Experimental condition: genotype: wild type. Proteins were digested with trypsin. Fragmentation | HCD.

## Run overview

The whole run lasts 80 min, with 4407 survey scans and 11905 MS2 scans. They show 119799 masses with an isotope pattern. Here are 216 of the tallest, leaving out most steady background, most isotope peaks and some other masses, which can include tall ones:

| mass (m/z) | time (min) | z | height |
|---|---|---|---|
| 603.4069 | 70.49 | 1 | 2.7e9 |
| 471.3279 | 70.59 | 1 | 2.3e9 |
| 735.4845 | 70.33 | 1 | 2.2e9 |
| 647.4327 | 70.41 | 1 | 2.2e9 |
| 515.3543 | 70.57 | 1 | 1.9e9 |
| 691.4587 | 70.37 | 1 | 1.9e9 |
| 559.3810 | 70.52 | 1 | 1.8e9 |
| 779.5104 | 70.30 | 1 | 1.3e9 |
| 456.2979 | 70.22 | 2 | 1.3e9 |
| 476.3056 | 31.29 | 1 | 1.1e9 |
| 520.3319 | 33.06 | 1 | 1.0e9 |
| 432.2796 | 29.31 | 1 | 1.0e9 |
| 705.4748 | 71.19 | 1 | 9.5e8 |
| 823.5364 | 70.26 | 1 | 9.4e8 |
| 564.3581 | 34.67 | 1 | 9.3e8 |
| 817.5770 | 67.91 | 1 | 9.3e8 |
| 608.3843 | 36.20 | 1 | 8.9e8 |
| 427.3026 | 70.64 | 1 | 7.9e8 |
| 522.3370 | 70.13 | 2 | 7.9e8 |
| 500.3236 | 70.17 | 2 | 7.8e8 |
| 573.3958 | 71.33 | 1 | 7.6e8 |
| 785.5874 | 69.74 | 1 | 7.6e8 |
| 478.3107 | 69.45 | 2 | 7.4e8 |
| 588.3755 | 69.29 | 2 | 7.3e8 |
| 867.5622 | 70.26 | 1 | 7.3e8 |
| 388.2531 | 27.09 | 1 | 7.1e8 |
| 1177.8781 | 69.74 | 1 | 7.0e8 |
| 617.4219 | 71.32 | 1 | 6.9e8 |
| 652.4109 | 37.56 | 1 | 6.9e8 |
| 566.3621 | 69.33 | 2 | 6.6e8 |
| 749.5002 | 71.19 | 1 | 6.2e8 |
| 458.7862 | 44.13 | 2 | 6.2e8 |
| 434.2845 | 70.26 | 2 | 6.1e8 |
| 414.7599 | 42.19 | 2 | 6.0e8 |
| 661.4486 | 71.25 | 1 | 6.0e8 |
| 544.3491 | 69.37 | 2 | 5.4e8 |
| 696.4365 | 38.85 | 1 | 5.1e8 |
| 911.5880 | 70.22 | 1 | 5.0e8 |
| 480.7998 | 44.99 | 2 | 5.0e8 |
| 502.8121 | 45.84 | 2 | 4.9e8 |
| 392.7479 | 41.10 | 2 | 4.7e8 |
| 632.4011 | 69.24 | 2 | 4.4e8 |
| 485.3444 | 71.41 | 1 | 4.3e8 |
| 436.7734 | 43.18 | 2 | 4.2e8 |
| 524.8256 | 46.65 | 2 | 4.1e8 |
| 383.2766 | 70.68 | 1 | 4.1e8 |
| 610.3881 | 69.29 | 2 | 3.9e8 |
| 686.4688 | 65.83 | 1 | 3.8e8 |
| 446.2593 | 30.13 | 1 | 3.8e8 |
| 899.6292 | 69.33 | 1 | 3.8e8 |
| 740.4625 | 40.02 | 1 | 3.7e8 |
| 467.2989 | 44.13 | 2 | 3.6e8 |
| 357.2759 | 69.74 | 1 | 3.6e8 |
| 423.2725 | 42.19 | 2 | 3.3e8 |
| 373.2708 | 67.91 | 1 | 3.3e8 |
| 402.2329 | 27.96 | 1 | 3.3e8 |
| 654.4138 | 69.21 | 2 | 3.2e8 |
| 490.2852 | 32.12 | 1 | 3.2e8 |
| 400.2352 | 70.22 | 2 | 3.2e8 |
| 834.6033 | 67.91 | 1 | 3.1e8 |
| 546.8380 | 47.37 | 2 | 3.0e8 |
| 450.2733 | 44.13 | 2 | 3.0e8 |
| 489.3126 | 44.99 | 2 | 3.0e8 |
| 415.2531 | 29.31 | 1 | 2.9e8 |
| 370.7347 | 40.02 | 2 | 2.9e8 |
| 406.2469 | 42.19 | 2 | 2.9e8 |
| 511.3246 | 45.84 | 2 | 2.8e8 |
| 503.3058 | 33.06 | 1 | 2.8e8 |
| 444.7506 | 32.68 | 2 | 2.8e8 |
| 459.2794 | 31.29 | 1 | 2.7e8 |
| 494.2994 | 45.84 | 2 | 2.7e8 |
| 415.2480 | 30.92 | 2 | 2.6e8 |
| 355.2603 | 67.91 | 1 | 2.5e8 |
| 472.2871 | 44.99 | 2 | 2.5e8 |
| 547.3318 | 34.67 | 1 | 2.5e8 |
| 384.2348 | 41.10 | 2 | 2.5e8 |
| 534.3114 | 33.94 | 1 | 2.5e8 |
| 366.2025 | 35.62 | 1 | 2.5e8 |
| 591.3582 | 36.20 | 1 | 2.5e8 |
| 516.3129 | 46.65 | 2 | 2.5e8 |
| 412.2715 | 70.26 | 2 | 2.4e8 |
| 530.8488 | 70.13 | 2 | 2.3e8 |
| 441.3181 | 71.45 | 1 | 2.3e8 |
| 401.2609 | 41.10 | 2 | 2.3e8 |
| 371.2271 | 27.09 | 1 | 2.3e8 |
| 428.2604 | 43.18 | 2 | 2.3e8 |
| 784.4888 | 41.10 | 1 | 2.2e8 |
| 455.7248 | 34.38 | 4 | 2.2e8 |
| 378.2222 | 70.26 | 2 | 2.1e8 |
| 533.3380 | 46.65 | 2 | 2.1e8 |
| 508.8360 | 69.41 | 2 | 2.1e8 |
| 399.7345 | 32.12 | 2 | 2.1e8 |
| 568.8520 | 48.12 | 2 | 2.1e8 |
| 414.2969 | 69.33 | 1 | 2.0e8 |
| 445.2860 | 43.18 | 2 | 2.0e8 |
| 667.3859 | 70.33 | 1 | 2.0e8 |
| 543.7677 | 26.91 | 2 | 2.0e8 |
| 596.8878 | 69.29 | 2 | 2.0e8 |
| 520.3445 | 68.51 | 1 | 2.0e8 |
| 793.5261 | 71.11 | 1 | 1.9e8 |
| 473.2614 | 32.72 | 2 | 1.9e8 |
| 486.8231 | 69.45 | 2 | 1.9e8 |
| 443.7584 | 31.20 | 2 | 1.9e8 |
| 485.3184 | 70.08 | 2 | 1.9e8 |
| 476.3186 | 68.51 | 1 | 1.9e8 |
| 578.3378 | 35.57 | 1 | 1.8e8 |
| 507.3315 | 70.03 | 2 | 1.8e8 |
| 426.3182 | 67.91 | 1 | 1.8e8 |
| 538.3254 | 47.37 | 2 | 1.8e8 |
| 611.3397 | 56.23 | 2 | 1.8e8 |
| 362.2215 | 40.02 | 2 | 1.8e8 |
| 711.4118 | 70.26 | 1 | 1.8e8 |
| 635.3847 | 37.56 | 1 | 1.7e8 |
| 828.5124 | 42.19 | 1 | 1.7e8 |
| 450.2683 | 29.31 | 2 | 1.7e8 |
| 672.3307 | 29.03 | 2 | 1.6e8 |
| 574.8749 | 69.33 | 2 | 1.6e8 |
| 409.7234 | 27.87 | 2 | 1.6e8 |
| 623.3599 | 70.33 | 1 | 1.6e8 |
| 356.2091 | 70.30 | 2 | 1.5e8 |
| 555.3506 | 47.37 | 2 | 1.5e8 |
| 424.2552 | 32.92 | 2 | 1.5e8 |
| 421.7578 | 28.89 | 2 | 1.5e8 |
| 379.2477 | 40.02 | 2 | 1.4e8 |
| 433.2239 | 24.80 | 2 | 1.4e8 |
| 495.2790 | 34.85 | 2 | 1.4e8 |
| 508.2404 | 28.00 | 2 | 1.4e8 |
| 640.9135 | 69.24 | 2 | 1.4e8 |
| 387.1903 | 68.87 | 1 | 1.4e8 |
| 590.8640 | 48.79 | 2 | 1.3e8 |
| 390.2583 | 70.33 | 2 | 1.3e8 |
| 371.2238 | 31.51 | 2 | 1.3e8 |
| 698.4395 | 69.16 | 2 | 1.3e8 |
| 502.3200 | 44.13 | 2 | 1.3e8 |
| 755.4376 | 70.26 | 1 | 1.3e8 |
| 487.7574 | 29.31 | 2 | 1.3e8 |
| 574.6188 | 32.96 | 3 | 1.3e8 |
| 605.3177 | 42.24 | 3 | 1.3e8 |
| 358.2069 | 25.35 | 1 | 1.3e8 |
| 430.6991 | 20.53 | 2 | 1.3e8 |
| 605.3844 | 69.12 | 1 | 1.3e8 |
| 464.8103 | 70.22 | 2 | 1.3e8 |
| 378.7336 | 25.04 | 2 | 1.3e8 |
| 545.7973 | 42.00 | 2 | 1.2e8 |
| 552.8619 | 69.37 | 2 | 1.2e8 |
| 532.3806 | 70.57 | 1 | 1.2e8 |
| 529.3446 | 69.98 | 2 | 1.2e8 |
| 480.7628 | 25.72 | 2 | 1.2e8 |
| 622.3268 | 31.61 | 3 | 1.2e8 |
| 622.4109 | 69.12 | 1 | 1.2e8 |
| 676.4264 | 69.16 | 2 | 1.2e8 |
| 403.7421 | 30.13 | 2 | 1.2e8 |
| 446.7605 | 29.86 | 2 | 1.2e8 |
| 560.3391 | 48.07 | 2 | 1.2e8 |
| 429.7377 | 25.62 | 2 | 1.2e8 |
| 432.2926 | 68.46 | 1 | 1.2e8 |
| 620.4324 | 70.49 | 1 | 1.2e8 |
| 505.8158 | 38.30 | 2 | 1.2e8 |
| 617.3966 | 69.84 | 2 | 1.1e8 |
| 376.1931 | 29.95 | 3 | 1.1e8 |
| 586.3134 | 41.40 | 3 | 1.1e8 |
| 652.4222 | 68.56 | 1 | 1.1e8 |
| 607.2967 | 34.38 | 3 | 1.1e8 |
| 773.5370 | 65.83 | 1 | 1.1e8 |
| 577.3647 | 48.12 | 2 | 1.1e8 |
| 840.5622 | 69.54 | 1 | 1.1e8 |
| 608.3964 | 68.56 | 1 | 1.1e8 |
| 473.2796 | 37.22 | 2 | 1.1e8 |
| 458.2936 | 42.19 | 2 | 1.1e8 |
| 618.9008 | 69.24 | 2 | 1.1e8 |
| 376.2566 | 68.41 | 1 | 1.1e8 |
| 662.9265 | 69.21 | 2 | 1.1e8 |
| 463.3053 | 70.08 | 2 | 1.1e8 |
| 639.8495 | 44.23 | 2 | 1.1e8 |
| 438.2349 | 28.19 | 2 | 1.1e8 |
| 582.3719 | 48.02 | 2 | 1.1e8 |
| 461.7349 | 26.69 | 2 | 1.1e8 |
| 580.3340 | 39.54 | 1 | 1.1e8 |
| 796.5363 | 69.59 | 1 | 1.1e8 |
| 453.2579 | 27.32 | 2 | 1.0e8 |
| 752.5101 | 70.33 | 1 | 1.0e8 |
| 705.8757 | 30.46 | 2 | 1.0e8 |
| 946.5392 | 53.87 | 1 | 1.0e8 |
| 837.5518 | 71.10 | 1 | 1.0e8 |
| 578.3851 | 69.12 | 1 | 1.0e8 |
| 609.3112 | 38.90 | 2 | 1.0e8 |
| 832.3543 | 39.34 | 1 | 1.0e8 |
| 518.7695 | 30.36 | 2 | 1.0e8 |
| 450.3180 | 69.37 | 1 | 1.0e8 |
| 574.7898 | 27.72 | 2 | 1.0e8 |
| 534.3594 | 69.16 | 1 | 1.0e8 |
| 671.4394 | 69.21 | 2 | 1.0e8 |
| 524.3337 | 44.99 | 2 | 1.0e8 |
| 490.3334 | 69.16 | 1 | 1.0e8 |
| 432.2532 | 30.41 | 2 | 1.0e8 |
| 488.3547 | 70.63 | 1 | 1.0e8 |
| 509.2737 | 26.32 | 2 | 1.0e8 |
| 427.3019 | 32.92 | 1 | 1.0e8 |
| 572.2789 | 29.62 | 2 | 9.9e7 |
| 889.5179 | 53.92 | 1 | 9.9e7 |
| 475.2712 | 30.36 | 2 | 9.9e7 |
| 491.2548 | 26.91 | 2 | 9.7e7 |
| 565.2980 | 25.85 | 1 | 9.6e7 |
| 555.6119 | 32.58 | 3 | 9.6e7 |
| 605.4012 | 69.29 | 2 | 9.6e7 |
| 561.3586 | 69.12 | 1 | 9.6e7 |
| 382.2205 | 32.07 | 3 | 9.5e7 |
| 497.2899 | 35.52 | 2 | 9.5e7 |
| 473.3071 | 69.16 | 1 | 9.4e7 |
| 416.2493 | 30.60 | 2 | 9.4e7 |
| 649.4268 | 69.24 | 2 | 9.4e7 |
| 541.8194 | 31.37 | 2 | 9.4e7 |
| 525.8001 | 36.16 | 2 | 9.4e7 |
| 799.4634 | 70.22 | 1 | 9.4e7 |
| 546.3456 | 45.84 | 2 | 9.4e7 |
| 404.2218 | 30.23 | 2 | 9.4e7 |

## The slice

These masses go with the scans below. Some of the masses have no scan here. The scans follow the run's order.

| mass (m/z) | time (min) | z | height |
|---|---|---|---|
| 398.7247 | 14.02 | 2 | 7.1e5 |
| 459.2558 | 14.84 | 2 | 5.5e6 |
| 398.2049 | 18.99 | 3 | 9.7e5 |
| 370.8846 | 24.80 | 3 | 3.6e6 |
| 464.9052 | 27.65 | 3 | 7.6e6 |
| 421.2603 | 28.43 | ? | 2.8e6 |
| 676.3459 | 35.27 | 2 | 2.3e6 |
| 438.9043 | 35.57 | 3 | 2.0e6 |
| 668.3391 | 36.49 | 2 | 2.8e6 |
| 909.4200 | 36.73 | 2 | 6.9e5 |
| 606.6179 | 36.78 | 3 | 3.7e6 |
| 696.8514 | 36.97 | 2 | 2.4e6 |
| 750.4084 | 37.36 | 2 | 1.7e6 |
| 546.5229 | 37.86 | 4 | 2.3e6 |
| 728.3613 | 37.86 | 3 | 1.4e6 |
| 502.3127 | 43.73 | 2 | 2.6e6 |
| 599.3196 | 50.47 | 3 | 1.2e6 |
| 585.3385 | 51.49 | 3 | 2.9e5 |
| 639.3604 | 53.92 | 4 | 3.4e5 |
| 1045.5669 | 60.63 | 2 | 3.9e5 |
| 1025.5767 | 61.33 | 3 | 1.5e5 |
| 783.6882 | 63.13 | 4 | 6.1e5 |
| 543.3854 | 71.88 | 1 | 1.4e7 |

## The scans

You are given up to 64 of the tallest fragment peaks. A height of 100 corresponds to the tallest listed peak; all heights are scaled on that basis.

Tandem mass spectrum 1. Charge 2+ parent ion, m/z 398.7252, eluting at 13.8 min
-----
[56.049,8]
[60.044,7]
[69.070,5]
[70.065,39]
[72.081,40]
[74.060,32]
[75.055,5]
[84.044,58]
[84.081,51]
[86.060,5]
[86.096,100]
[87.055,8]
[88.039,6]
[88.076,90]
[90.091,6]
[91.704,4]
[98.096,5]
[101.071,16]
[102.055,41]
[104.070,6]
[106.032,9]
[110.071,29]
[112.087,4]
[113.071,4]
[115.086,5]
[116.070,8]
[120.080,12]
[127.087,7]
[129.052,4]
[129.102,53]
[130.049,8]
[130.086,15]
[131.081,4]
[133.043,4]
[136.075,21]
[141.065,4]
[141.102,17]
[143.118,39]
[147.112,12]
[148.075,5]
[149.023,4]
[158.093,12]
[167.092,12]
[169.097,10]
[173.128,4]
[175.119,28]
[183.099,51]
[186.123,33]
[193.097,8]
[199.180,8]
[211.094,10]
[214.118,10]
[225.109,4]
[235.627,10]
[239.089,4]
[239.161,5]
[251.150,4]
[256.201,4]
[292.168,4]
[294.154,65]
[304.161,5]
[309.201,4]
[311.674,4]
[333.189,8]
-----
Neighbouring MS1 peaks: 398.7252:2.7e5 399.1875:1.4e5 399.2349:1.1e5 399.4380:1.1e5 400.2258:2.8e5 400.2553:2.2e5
Fragment ions: -
Best candidate: no peptide assigned

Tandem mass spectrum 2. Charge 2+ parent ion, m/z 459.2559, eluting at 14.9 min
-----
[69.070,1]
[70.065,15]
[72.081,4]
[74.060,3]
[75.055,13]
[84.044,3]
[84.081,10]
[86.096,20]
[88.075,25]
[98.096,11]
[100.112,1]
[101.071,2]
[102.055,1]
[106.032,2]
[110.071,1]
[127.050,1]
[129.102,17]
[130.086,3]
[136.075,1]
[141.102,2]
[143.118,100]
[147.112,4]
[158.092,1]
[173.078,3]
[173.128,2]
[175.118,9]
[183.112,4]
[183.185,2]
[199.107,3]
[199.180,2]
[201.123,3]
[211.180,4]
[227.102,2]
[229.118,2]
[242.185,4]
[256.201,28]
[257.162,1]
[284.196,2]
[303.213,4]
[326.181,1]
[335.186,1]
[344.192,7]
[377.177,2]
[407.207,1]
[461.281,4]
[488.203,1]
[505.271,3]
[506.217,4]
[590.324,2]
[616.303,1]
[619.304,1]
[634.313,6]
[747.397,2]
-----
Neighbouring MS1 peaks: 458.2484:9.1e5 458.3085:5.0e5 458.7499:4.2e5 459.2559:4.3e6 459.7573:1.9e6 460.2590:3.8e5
Fragment ions:
84.044	imm E-H2O
84.081	imm K-NH3
86.096	imm L/I
102.055	imm E
129.102	y1-H2O
130.086	y1-NH3
143.118	a1
147.112	y1
256.201	a2
284.196	b2
303.213	y2
505.271	y4
616.303	y5-H2O
634.313	y5
747.397	y6
Best candidate: (cam)-ILESDRK
Assignment confidence: medium

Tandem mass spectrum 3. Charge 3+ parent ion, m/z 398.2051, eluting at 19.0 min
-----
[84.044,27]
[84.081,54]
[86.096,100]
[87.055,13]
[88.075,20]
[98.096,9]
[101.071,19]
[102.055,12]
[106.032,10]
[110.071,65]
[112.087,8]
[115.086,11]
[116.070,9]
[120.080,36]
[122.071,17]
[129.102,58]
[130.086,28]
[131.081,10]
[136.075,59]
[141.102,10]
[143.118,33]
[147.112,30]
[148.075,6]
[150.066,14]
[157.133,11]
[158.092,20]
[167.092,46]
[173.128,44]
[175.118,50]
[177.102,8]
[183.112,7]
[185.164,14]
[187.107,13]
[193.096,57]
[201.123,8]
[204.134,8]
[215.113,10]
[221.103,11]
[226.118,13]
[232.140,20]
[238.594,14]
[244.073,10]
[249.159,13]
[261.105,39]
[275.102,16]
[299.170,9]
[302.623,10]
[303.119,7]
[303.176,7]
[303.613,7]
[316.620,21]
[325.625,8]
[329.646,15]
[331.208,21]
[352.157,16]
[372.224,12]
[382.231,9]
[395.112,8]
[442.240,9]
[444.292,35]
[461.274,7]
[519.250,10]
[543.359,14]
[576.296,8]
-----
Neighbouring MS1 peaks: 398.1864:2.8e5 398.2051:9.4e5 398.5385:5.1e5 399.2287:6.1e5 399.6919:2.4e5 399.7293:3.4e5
Fragment ions:
86.096	imm L/I
110.071	imm H
112.087	imm R-NH3
158.092	y1-NH3
167.092	a1
175.118	y1
215.113	y2-NH3
232.140	y2
275.102	b4++
316.620	b5-H2O++
325.625	b5++
331.208	y3
382.231	y7-H2O++
444.292	y4
543.359	y5
Best candidate: H(cam)GC(cam)HTVIVGR
Assignment confidence: very low
Other candidates: (cam)-HGC(cam)HTVIVGR [very low]; HGC(cam)H(cam)TVIVGR [very low]

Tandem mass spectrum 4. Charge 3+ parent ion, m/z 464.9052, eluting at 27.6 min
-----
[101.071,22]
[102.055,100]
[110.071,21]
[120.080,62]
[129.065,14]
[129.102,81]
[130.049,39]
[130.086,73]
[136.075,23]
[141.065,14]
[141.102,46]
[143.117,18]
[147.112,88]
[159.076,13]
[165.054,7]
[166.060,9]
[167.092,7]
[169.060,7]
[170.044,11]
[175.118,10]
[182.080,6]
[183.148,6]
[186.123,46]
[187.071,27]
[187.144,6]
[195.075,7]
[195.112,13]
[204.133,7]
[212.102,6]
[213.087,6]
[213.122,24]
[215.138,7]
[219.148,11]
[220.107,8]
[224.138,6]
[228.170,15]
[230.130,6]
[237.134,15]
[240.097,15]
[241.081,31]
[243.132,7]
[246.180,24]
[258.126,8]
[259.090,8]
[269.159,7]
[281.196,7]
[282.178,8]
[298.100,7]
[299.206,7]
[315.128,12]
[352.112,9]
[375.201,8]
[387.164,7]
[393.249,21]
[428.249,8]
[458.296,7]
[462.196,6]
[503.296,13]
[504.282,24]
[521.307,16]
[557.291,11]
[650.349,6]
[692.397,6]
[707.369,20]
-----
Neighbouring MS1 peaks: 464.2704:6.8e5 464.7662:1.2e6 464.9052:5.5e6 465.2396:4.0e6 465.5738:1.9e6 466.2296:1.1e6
Fragment ions:
101.071	imm Q
102.055	imm E
120.080	imm F
129.102	y1-H2O
130.086	y1-NH3
141.102	b2-H2O++
147.112	y1
186.123	b1
228.170	y2-H2O
246.180	y2
281.196	b2-H2O
282.178	b2-NH3
299.206	b2
315.128	int. GEQ
375.201	int. QFV
393.249	y3
428.249	b3
462.196	int. GEQF
503.296	y4-H2O
504.282	y4-NH3
521.307	y4
557.291	b4
650.349	y5
707.369	y6
Best candidate: (cam)-KLEEEGEQFVK
Assignment confidence: medium

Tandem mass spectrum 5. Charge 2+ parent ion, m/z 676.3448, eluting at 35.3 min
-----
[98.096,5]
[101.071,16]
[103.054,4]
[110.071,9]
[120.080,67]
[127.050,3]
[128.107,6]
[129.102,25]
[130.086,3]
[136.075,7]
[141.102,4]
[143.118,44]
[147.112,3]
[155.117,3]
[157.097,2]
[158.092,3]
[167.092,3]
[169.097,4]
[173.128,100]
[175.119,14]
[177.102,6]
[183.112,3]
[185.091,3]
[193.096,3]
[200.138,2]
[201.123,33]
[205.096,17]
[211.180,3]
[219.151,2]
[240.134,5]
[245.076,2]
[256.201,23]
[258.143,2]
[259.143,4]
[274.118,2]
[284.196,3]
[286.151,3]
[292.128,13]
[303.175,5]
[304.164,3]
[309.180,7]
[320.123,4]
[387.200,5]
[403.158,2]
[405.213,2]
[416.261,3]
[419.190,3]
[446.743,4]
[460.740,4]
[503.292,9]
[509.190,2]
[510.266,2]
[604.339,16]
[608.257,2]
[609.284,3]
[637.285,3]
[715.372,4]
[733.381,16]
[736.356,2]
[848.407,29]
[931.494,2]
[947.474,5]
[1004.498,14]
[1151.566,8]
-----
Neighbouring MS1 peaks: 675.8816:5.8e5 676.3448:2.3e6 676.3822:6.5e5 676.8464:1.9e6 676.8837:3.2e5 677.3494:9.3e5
Fragment ions:
101.071	imm Q
120.080	imm F
129.102	int. GV-CO
157.097	int. GV
158.092	y1-NH3
173.128	a2
175.119	y1
177.102	int. FG-CO
183.112	b2-H2O
201.123	b2
205.096	int. FG
245.076	int. DE
286.151	y2-NH3
303.175	y2
304.164	int. VFG
387.200	b4-H2O
405.213	b4
416.261	y3
419.190	int. FGVD
503.292	y4
604.339	y5
715.372	y6-H2O
733.381	y6
848.407	y7
947.474	y8
1004.498	y9
1151.566	y10
Best candidate: TVFGVDETSLQR
Assignment confidence: high

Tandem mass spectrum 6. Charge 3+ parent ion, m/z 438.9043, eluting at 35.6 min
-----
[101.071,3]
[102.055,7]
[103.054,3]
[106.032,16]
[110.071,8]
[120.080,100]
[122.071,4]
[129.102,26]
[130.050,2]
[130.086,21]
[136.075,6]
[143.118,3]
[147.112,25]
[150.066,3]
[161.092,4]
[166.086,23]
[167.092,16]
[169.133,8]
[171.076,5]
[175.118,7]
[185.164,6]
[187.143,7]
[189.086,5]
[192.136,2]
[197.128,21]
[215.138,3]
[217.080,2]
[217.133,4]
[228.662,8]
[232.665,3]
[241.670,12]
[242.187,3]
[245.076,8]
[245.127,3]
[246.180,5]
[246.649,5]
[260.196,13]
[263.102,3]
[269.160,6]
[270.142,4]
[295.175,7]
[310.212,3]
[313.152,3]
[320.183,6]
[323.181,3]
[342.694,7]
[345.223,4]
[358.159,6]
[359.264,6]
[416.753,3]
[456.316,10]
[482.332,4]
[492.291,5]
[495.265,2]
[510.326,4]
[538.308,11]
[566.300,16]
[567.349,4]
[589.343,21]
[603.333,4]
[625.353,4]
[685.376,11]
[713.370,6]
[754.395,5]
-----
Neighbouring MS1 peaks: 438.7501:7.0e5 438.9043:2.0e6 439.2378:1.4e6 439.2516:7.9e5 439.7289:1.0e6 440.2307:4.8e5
Fragment ions:
102.055	imm E
110.071	imm H
120.080	imm F
129.102	y1-H2O
130.086	y1-NH3
147.112	y1
167.092	a1
246.180	y2
323.181	b2
358.159	int. DEL
359.264	y3
603.333	y5
Best candidate: (cam)-HKELFDELVK
Assignment confidence: very low
Other candidates: H(cam)KELFDELVK [very low]

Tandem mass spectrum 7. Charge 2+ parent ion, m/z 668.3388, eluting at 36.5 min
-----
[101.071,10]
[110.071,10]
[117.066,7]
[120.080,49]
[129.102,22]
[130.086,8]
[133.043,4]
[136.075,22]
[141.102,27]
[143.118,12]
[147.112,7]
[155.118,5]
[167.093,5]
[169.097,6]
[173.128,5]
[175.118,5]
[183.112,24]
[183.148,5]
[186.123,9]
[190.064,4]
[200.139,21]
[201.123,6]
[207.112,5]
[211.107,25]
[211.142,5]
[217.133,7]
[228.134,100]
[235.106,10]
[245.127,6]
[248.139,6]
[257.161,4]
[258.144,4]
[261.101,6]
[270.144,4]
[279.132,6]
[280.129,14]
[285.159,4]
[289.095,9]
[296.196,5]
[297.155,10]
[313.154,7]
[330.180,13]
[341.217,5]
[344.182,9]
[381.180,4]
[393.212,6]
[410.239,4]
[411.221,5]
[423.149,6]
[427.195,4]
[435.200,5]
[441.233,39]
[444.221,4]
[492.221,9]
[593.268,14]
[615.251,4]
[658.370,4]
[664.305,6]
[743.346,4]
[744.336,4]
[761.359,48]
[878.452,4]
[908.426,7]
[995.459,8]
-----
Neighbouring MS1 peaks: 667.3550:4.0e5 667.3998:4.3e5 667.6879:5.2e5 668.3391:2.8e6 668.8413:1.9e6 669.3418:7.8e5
Fragment ions:
101.071	imm Q
120.080	imm F
129.102	y1-H2O
130.086	y1-NH3
133.043	imm C(cam)
141.102	int. PA-CO
147.112	y1
169.097	int. PA
173.128	int. IS-CO
183.112	int. IS-H2O
200.139	a2
201.123	int. IS
207.112	int. SF-CO
211.107	b2-NH3
217.133	int. FP-CO
228.134	b2
235.106	int. SF
245.127	int. FP
257.161	y2-H2O
258.144	y2-NH3
261.101	int. C(cam)Q-CO
270.144	int. PAT
289.095	int. C(cam)Q
341.217	b3
381.180	y7++
410.239	b4-H2O
411.221	b4-NH3
435.200	y3
492.221	y4
593.268	y5
615.251	int. PATGC(cam)Q
664.305	y6
743.346	y7-H2O
744.336	y7-NH3
761.359	y7
908.426	y8
995.459	y9
Best candidate: LNISFPATGC(cam)QK
Assignment confidence: high

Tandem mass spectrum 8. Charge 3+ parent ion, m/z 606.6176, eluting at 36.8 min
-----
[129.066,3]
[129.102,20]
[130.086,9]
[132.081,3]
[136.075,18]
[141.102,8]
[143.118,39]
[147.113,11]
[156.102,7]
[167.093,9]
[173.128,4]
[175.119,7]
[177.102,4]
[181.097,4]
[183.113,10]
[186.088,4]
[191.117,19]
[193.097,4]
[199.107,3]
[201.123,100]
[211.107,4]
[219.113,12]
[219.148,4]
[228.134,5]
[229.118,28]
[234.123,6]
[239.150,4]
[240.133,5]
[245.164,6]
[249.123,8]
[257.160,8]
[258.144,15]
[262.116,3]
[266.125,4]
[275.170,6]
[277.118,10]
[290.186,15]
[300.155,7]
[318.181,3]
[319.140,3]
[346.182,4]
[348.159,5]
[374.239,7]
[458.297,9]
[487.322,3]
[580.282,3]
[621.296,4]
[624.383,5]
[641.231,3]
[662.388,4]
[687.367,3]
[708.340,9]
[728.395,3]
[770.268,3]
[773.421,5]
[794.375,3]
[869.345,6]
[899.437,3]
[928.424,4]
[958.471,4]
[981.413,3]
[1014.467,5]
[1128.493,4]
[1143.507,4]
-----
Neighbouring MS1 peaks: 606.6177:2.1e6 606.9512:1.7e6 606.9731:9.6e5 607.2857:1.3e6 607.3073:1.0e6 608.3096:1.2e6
Fragment ions:
129.102	y1-H2O
130.086	y1-NH3
147.113	y1
201.123	a2
211.107	b2-H2O
229.118	b2
257.160	y2-H2O
258.144	y2-NH3
275.170	y2
300.155	b3
374.239	y3
487.322	y4
624.383	y5
899.437	y7
1014.467	y8
1143.507	y9
Best candidate: DIAFEVEDC(cam)DHIVQK
Assignment confidence: high

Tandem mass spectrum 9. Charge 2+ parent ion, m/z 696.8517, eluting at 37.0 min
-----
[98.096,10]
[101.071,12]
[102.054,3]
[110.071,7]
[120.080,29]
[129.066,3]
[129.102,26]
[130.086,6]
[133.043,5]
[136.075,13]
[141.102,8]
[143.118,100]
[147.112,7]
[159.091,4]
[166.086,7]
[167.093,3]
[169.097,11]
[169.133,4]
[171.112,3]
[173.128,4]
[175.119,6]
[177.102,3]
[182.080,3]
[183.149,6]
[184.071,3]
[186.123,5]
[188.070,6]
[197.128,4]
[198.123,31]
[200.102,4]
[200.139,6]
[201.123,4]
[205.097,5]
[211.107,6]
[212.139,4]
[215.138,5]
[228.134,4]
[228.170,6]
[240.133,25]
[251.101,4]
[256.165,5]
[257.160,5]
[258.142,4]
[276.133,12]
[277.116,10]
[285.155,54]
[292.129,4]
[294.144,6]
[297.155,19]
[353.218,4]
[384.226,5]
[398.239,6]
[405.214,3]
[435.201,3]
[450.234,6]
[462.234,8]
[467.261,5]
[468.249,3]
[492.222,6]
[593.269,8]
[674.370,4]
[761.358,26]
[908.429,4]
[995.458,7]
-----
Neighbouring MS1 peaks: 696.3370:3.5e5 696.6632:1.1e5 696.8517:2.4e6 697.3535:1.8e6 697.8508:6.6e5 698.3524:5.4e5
Compared with scan 7, this peptide measures about 57.03 Da heavier. The peaks in common include that scan's y1, y3, y4, y5, y7, y8 and y9. Shifted by that mass: that scan's b2 to 285.155, b3 to 398.239.
Fragment ions:
101.071	imm Q
120.080	imm F
129.102	y1-H2O
130.086	y1-NH3
133.043	imm C(cam)
141.102	int. PA-CO
143.118	a1
147.112	y1
169.097	int. PA
171.112	b1
173.128	int. IS-CO
200.139	int. NI-CO
201.123	int. IS
228.134	int. NI
257.160	a2
258.142	y2-NH3
285.155	b2
398.239	b3
435.201	y3
462.234	int. NISF
467.261	b4-H2O
468.249	b4-NH3
492.222	y4
593.269	y5
761.358	y7
908.429	y8
995.458	y9
Best candidate: (cam)-LNISFPATGC(cam)QK
Assignment confidence: fairly high

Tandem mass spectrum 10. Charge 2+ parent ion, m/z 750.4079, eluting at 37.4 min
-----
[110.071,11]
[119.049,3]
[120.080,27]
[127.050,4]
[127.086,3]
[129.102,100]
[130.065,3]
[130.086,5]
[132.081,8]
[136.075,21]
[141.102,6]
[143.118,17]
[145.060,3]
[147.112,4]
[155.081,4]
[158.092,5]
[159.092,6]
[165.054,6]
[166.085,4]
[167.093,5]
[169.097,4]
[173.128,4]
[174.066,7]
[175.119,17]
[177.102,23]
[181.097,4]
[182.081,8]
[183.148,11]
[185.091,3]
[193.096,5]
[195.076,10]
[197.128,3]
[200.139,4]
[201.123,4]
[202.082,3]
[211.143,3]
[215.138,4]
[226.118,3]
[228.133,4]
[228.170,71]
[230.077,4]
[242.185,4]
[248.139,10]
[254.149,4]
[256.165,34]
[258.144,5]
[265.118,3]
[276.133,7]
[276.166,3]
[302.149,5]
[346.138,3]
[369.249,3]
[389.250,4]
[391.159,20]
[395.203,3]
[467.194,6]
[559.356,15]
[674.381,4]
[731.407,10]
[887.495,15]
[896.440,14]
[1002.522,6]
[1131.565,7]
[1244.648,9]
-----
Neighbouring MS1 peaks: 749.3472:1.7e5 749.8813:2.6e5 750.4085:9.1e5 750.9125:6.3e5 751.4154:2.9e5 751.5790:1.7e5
Fragment ions:
129.102	a1
158.092	y1-NH3
175.119	y1
197.128	int. LT-H2O
215.138	int. LT
228.170	a2
256.165	b2
276.166	y2
369.249	b3
389.250	y3
559.356	y5
674.381	y6
731.407	y7
887.495	y9
1002.522	y10
1131.565	y11
1244.648	y12
Best candidate: (cam)-VVIEDGVGDAVLTR
Assignment confidence: medium

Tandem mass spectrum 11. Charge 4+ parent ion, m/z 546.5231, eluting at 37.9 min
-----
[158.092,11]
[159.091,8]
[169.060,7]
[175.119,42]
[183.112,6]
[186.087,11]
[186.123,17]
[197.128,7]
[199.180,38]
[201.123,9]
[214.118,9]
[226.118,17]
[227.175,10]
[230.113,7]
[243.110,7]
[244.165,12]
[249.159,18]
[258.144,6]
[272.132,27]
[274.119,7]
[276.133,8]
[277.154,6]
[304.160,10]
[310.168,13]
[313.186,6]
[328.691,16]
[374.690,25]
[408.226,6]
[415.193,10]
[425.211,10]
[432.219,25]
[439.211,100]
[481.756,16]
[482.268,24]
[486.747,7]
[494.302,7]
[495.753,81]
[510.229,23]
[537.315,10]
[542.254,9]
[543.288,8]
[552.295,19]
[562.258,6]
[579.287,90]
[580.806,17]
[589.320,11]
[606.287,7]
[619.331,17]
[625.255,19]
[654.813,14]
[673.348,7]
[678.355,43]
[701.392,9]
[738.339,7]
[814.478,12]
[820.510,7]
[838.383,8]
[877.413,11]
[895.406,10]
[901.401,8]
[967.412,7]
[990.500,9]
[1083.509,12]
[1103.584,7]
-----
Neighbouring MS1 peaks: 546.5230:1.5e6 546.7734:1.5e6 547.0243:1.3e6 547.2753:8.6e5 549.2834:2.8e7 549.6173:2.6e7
Fragment ions:
158.092	y1-NH3
175.119	y1
186.087	int. GQ
199.180	int. LL-CO
227.175	int. LL
243.110	int. GQG
272.132	b2
276.133	int. FQ
304.160	y2
310.168	b5++
374.690	b6++
415.193	y3-NH3
432.219	y3
439.211	b7++
482.268	b4
486.747	b8-H2O++
495.753	b8++
543.288	b9-H2O++
552.295	b9++
562.258	y4-NH3
579.287	y4
580.806	b10++
606.287	int. PLHEE
619.331	b5
673.348	b12++
678.355	y5
838.383	y6
877.413	b7
895.406	y7
990.500	b8
1103.584	b9
Best candidate: RDPLHEELLGQGC(cam)VFQER
Assignment confidence: high

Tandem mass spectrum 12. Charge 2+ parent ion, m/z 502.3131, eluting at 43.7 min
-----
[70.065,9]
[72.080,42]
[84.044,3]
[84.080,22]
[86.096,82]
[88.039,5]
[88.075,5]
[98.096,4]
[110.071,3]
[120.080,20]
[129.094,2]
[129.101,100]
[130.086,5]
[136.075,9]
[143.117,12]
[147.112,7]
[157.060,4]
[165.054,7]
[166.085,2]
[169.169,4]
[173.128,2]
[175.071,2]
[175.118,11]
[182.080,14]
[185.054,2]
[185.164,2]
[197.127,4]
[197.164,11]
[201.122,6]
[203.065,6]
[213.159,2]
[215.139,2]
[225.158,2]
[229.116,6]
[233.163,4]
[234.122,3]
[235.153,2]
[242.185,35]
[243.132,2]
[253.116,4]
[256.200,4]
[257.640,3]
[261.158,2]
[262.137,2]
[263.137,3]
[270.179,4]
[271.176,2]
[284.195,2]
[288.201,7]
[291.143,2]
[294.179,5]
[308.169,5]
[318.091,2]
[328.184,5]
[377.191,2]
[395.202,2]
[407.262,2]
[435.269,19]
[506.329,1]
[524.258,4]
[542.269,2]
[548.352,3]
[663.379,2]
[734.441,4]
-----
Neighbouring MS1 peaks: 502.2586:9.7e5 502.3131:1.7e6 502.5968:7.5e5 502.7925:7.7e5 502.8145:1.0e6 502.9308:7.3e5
Fragment ions:
72.080	imm V
84.044	imm E-H2O
84.080	imm K-NH3
86.096	imm L/I
120.080	imm F
129.101	a1
130.086	y1-NH3
147.112	y1
185.164	int. IV-CO
201.122	int. VE-CO
213.159	int. IV
229.116	int. VE
233.163	int. LF-CO
242.185	a2
261.158	int. LF
270.179	b2
294.179	y2
328.184	int. VEV
407.262	y3
506.329	y4
734.441	y6
Best candidate: (cam)-VIVEVLFK
Assignment confidence: low

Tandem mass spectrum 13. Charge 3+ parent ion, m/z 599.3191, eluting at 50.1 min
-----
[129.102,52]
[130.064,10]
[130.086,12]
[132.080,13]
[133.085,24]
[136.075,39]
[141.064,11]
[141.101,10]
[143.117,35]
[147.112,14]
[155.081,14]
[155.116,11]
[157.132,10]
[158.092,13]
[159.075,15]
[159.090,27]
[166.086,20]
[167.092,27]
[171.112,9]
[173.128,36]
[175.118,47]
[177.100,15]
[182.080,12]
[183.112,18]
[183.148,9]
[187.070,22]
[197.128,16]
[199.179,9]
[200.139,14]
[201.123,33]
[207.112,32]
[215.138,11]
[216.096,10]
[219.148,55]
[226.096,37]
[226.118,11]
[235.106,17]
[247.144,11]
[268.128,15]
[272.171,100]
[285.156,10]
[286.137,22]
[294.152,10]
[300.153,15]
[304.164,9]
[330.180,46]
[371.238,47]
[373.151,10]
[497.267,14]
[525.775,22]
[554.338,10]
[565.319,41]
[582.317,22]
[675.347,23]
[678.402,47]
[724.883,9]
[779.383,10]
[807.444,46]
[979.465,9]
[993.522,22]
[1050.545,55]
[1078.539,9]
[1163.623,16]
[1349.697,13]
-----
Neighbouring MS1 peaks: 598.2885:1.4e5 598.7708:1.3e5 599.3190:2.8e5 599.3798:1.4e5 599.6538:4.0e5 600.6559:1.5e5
Fragment ions:
143.117	int. LG-CO
158.092	y1-NH3
159.075	int. GE-CO
159.090	imm W
171.112	int. LG
173.128	a2
175.118	y1
183.112	b2-H2O
187.070	int. GE
197.128	int. VP
201.123	b2
207.112	int. SF-CO
219.148	int. FV-CO
235.106	int. SF
247.144	int. FV
268.128	int. VGE-H2O
272.171	y2
286.137	int. VGE
300.153	int. GEL
304.164	int. FVG
330.180	b3-H2O
371.238	y3
373.151	int. GWE
497.267	y7++
525.775	y8++
565.319	y4
582.317	y9++
675.347	y11++
678.402	y5
724.883	y12++
807.444	y6
993.522	y7
1050.545	y8
1163.623	y9
1349.697	y11
Best candidate: LSFVGELGWELH(cam)VPR
Assignment confidence: fairly high

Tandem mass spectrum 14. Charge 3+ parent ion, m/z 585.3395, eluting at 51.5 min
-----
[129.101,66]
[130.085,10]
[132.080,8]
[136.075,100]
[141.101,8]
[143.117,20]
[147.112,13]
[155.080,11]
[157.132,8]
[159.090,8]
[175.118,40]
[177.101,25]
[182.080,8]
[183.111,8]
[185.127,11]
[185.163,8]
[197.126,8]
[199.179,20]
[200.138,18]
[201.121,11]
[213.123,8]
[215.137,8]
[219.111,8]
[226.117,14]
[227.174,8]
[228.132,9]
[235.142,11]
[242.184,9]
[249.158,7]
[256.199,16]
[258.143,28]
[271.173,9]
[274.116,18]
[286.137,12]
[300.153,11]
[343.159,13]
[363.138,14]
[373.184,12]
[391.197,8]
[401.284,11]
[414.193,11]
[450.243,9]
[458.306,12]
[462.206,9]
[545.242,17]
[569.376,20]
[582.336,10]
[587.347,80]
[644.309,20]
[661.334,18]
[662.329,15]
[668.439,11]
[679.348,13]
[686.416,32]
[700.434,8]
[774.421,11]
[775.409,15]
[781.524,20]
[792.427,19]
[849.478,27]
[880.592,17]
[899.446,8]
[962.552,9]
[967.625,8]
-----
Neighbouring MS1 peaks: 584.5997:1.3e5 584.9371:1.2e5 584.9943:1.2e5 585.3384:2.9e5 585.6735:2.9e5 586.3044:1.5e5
Fragment ions:
136.075	imm Y
175.118	y1
258.143	int. GVT
271.173	y2-NH3
286.137	int. VGE
300.153	int. GEI
363.138	b3-NH3
401.284	y3
462.206	b4-NH3
587.347	y5
661.334	b6-H2O
679.348	b6
686.416	y6
774.421	b7-H2O
775.409	b7-NH3
792.427	b7
849.478	y7
962.552	y8
Best candidate: (cam)-QHGVTVILYVGEILR
Assignment confidence: very low
Other candidates: QH(cam)GVTVILYVGEILR [very low]

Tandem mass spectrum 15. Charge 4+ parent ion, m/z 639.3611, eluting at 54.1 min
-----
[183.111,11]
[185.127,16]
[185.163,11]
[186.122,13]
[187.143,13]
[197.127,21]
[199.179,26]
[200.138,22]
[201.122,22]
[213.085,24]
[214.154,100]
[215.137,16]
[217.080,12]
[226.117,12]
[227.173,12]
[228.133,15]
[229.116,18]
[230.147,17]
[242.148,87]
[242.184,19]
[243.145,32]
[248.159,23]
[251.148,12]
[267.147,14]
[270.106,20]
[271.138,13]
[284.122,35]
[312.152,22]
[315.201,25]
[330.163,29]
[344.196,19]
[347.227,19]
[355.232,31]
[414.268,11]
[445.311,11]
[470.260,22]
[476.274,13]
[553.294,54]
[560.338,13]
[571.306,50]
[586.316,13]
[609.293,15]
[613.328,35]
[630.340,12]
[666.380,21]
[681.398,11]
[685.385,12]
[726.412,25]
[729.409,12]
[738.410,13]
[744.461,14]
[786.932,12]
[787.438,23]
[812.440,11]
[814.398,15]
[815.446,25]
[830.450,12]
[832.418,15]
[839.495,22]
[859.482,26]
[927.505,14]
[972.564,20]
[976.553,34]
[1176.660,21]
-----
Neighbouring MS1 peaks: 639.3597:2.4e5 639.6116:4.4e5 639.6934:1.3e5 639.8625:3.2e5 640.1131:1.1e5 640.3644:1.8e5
Fragment ions:
183.111	int. TV-H2O
185.127	int. AL
187.143	int. TL-CO
197.127	int. TL-H2O
199.179	int. LL-CO
201.122	int. TV
213.085	int. PD
214.154	a2
215.137	int. TL
217.080	int. DT
227.173	int. LL
229.116	int. LD
230.147	y2-H2O
242.148	b2
248.159	y2
251.148	int. HL
270.106	int. GPD
284.122	int. PDA
312.152	int. LDT-H2O
330.163	int. LDT
347.227	y3
355.232	b3
470.260	b4
476.274	y4
553.294	b5-H2O
571.306	b5
613.328	y5
666.380	b6-H2O
726.412	y6
729.409	y13-H2O++
738.410	y13++
786.932	y14++
812.440	b7
815.446	y15++
839.495	y7
927.505	y17-NH3++
976.553	y8
1176.660	y10
Best candidate: (cam)-ALLDTLQLGPDALTVHLIHEVTK
Assignment confidence: medium

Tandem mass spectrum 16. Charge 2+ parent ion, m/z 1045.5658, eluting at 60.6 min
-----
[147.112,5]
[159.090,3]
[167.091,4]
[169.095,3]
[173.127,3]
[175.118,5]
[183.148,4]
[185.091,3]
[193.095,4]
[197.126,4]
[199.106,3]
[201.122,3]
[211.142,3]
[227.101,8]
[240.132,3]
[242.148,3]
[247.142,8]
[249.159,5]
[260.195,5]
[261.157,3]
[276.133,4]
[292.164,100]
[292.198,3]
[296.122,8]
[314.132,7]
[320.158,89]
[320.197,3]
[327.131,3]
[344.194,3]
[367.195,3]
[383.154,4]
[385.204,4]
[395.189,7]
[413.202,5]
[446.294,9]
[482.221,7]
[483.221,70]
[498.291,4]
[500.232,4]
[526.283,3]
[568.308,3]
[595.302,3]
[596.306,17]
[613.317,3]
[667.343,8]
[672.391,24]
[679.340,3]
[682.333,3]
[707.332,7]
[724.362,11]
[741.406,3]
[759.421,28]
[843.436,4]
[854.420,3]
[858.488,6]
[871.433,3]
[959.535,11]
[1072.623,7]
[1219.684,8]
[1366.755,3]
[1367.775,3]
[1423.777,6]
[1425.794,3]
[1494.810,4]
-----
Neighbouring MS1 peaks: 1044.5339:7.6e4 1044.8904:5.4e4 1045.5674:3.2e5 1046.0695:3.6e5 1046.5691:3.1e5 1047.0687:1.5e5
Fragment ions:
147.112	y1
173.127	int. TV-CO
185.091	int. SP
199.106	int. PE-CO
201.122	int. TV
227.101	int. PE
242.148	int. IAG
260.195	y2
261.157	int. FL
276.133	int. AGF
292.164	a2
296.122	int. SPE-H2O
314.132	int. SPE
320.158	b2
327.131	int. YY
385.204	int. TVSP
413.202	int. VSPE
446.294	y4
483.221	b3
526.283	int. PESVL
568.308	a4
596.306	b4
667.343	b5
672.391	y6
724.362	b6
741.406	y7-H2O
759.421	y7
843.436	a7
858.488	y8
871.433	b7
959.535	y9
1072.623	y10
1219.684	y11
1366.755	y12
1423.777	y13
1494.810	y14
Best candidate: (cam)-VYYIAGFFLTVSPESVLK
Assignment confidence: medium

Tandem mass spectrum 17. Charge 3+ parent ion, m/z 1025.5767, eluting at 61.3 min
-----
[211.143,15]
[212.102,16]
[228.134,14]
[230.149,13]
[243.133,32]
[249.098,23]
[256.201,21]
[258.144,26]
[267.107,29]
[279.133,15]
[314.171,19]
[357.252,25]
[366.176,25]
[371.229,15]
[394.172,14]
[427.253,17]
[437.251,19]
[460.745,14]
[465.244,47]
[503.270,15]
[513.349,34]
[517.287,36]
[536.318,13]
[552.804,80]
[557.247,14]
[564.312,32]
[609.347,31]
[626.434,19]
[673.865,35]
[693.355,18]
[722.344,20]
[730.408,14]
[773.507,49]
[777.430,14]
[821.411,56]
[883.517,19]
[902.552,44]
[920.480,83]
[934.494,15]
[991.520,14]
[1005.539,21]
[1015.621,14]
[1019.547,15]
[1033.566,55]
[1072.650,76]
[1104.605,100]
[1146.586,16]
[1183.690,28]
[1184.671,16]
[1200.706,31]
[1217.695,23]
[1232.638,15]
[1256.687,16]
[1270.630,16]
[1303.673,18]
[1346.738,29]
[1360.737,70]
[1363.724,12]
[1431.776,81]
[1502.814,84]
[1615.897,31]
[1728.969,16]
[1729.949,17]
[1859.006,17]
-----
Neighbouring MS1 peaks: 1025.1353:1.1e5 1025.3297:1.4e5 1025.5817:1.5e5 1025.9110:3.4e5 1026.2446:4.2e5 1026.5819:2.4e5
Fragment ions:
211.143	int. PL
228.134	int. QV
243.133	int. IE
249.098	int. EH-H2O
267.107	int. EH
314.171	int. AIE
357.252	y3
366.176	int. VEH
427.253	int. LAIE
437.251	a4
460.745	b8++
465.244	b4
513.349	y4
517.287	b9++
536.318	a5
552.804	b10++
564.312	b5
609.347	b11++
626.434	y5
673.865	b12++
693.355	b6
730.408	b13++
773.507	y6
821.411	b7
902.552	y7
920.480	b8
1015.621	y8
1033.566	b9
1072.650	y9
1104.605	b10
1183.690	y10-NH3
1200.706	y10
1217.695	b11
1346.738	b12
1360.737	y11
1431.776	y12
1502.814	y13
1615.897	y14
1728.969	y15
Best candidate: VVEHVEQVLAIELLAAC(cam)QGIEFLRPLK
Assignment confidence: high

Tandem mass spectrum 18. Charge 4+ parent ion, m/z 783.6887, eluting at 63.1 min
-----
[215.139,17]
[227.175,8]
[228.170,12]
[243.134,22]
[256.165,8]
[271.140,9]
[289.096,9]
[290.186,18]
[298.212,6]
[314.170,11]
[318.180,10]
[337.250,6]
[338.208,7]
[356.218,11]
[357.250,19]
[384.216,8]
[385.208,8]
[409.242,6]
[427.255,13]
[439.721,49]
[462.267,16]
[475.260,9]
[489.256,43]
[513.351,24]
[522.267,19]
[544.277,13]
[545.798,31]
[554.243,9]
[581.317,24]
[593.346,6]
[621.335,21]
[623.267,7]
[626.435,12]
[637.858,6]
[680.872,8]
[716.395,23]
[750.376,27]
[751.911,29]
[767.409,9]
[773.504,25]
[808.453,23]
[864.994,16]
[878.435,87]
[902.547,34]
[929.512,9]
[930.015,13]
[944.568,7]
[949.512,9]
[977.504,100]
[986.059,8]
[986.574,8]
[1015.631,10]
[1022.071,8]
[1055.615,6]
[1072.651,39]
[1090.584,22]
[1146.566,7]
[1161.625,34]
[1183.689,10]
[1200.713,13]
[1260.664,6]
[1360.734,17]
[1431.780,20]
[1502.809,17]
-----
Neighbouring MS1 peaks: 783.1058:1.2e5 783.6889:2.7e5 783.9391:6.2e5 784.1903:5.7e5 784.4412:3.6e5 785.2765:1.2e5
Against scan 17, this peptide measures about 57.02 Da heavier. Recurring here: scan 17's y6, y7, y8, y9, y10, y11, y12 and y13. Moved by the same mass: scan 17's b4 to 522.267, b5 to 621.335, b6 to 750.376, b7 to 878.435, b8 to 977.504.
Fragment ions:
215.139	int. IE-CO
227.175	int. LL
228.170	a2
243.134	int. IE
256.165	b2
289.096	int. C(cam)Q
298.212	int. LAI
314.170	int. AIE
338.208	int. IEL-H2O
356.218	int. IEL
357.250	y3
385.208	b3
427.255	int. LAIE
439.721	b7++
489.256	b8++
513.351	y4
522.267	b4
545.798	b9++
581.317	b10++
621.335	b5
626.435	y5
637.858	b11++
680.872	y11++
716.395	y12++
750.376	b6
751.911	y13++
773.504	y6
808.453	y14++
864.994	y15++
878.435	b7
902.547	y7
929.512	y16++
930.015	y16++ iso1
949.512	a8
977.504	b8
986.059	y17++
1015.631	y8
1055.615	y9-NH3
1072.651	y9
1090.584	b9
1161.625	b10
1183.689	y10-NH3
1200.713	y10
1360.734	y11
1431.780	y12
1502.809	y13
Best candidate: (cam)-VVEHVEQVLAIELLAAC(cam)QGIEFLRPLK
Assignment confidence: medium

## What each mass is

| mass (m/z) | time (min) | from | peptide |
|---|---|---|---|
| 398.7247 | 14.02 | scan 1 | not assigned |
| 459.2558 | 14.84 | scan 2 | (cam)-ILESDRK (uncertain) |
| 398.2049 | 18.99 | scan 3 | H(cam)GC(cam)HTVIVGR (only a guess) |
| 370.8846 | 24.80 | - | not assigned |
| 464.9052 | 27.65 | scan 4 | (cam)-KLEEEGEQFVK (uncertain) |
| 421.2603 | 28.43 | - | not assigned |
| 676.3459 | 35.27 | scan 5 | TVFGVDETSLQR |
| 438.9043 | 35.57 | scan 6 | (cam)-HKELFDELVK (only a guess) |
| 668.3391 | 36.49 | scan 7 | LNISFPATGC(cam)QK |
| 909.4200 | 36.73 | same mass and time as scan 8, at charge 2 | DIAFEVEDC(cam)DHIVQK |
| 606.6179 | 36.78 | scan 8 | DIAFEVEDC(cam)DHIVQK |
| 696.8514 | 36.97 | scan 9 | (cam)-LNISFPATGC(cam)QK |
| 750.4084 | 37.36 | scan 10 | (cam)-VVIEDGVGDAVLTR (uncertain) |
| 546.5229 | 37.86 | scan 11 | RDPLHEELLGQGC(cam)VFQER |
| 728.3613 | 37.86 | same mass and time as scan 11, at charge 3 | RDPLHEELLGQGC(cam)VFQER |
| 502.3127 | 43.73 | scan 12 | (cam)-VIVEVLFK (uncertain) |
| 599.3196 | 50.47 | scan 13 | LSFVGELGWELH(cam)VPR |
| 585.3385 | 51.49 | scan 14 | (cam)-QHGVTVILYVGEILR (only a guess) |
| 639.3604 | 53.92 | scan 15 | (cam)-ALLDTLQLGPDALTVHLIHEVTK (uncertain) |
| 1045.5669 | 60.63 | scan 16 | (cam)-VYYIAGFFLTVSPESVLK (uncertain) |
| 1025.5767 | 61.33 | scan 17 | VVEHVEQVLAIELLAAC(cam)QGIEFLRPLK |
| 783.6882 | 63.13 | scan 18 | (cam)-VVEHVEQVLAIELLAAC(cam)QGIEFLRPLK (uncertain) |
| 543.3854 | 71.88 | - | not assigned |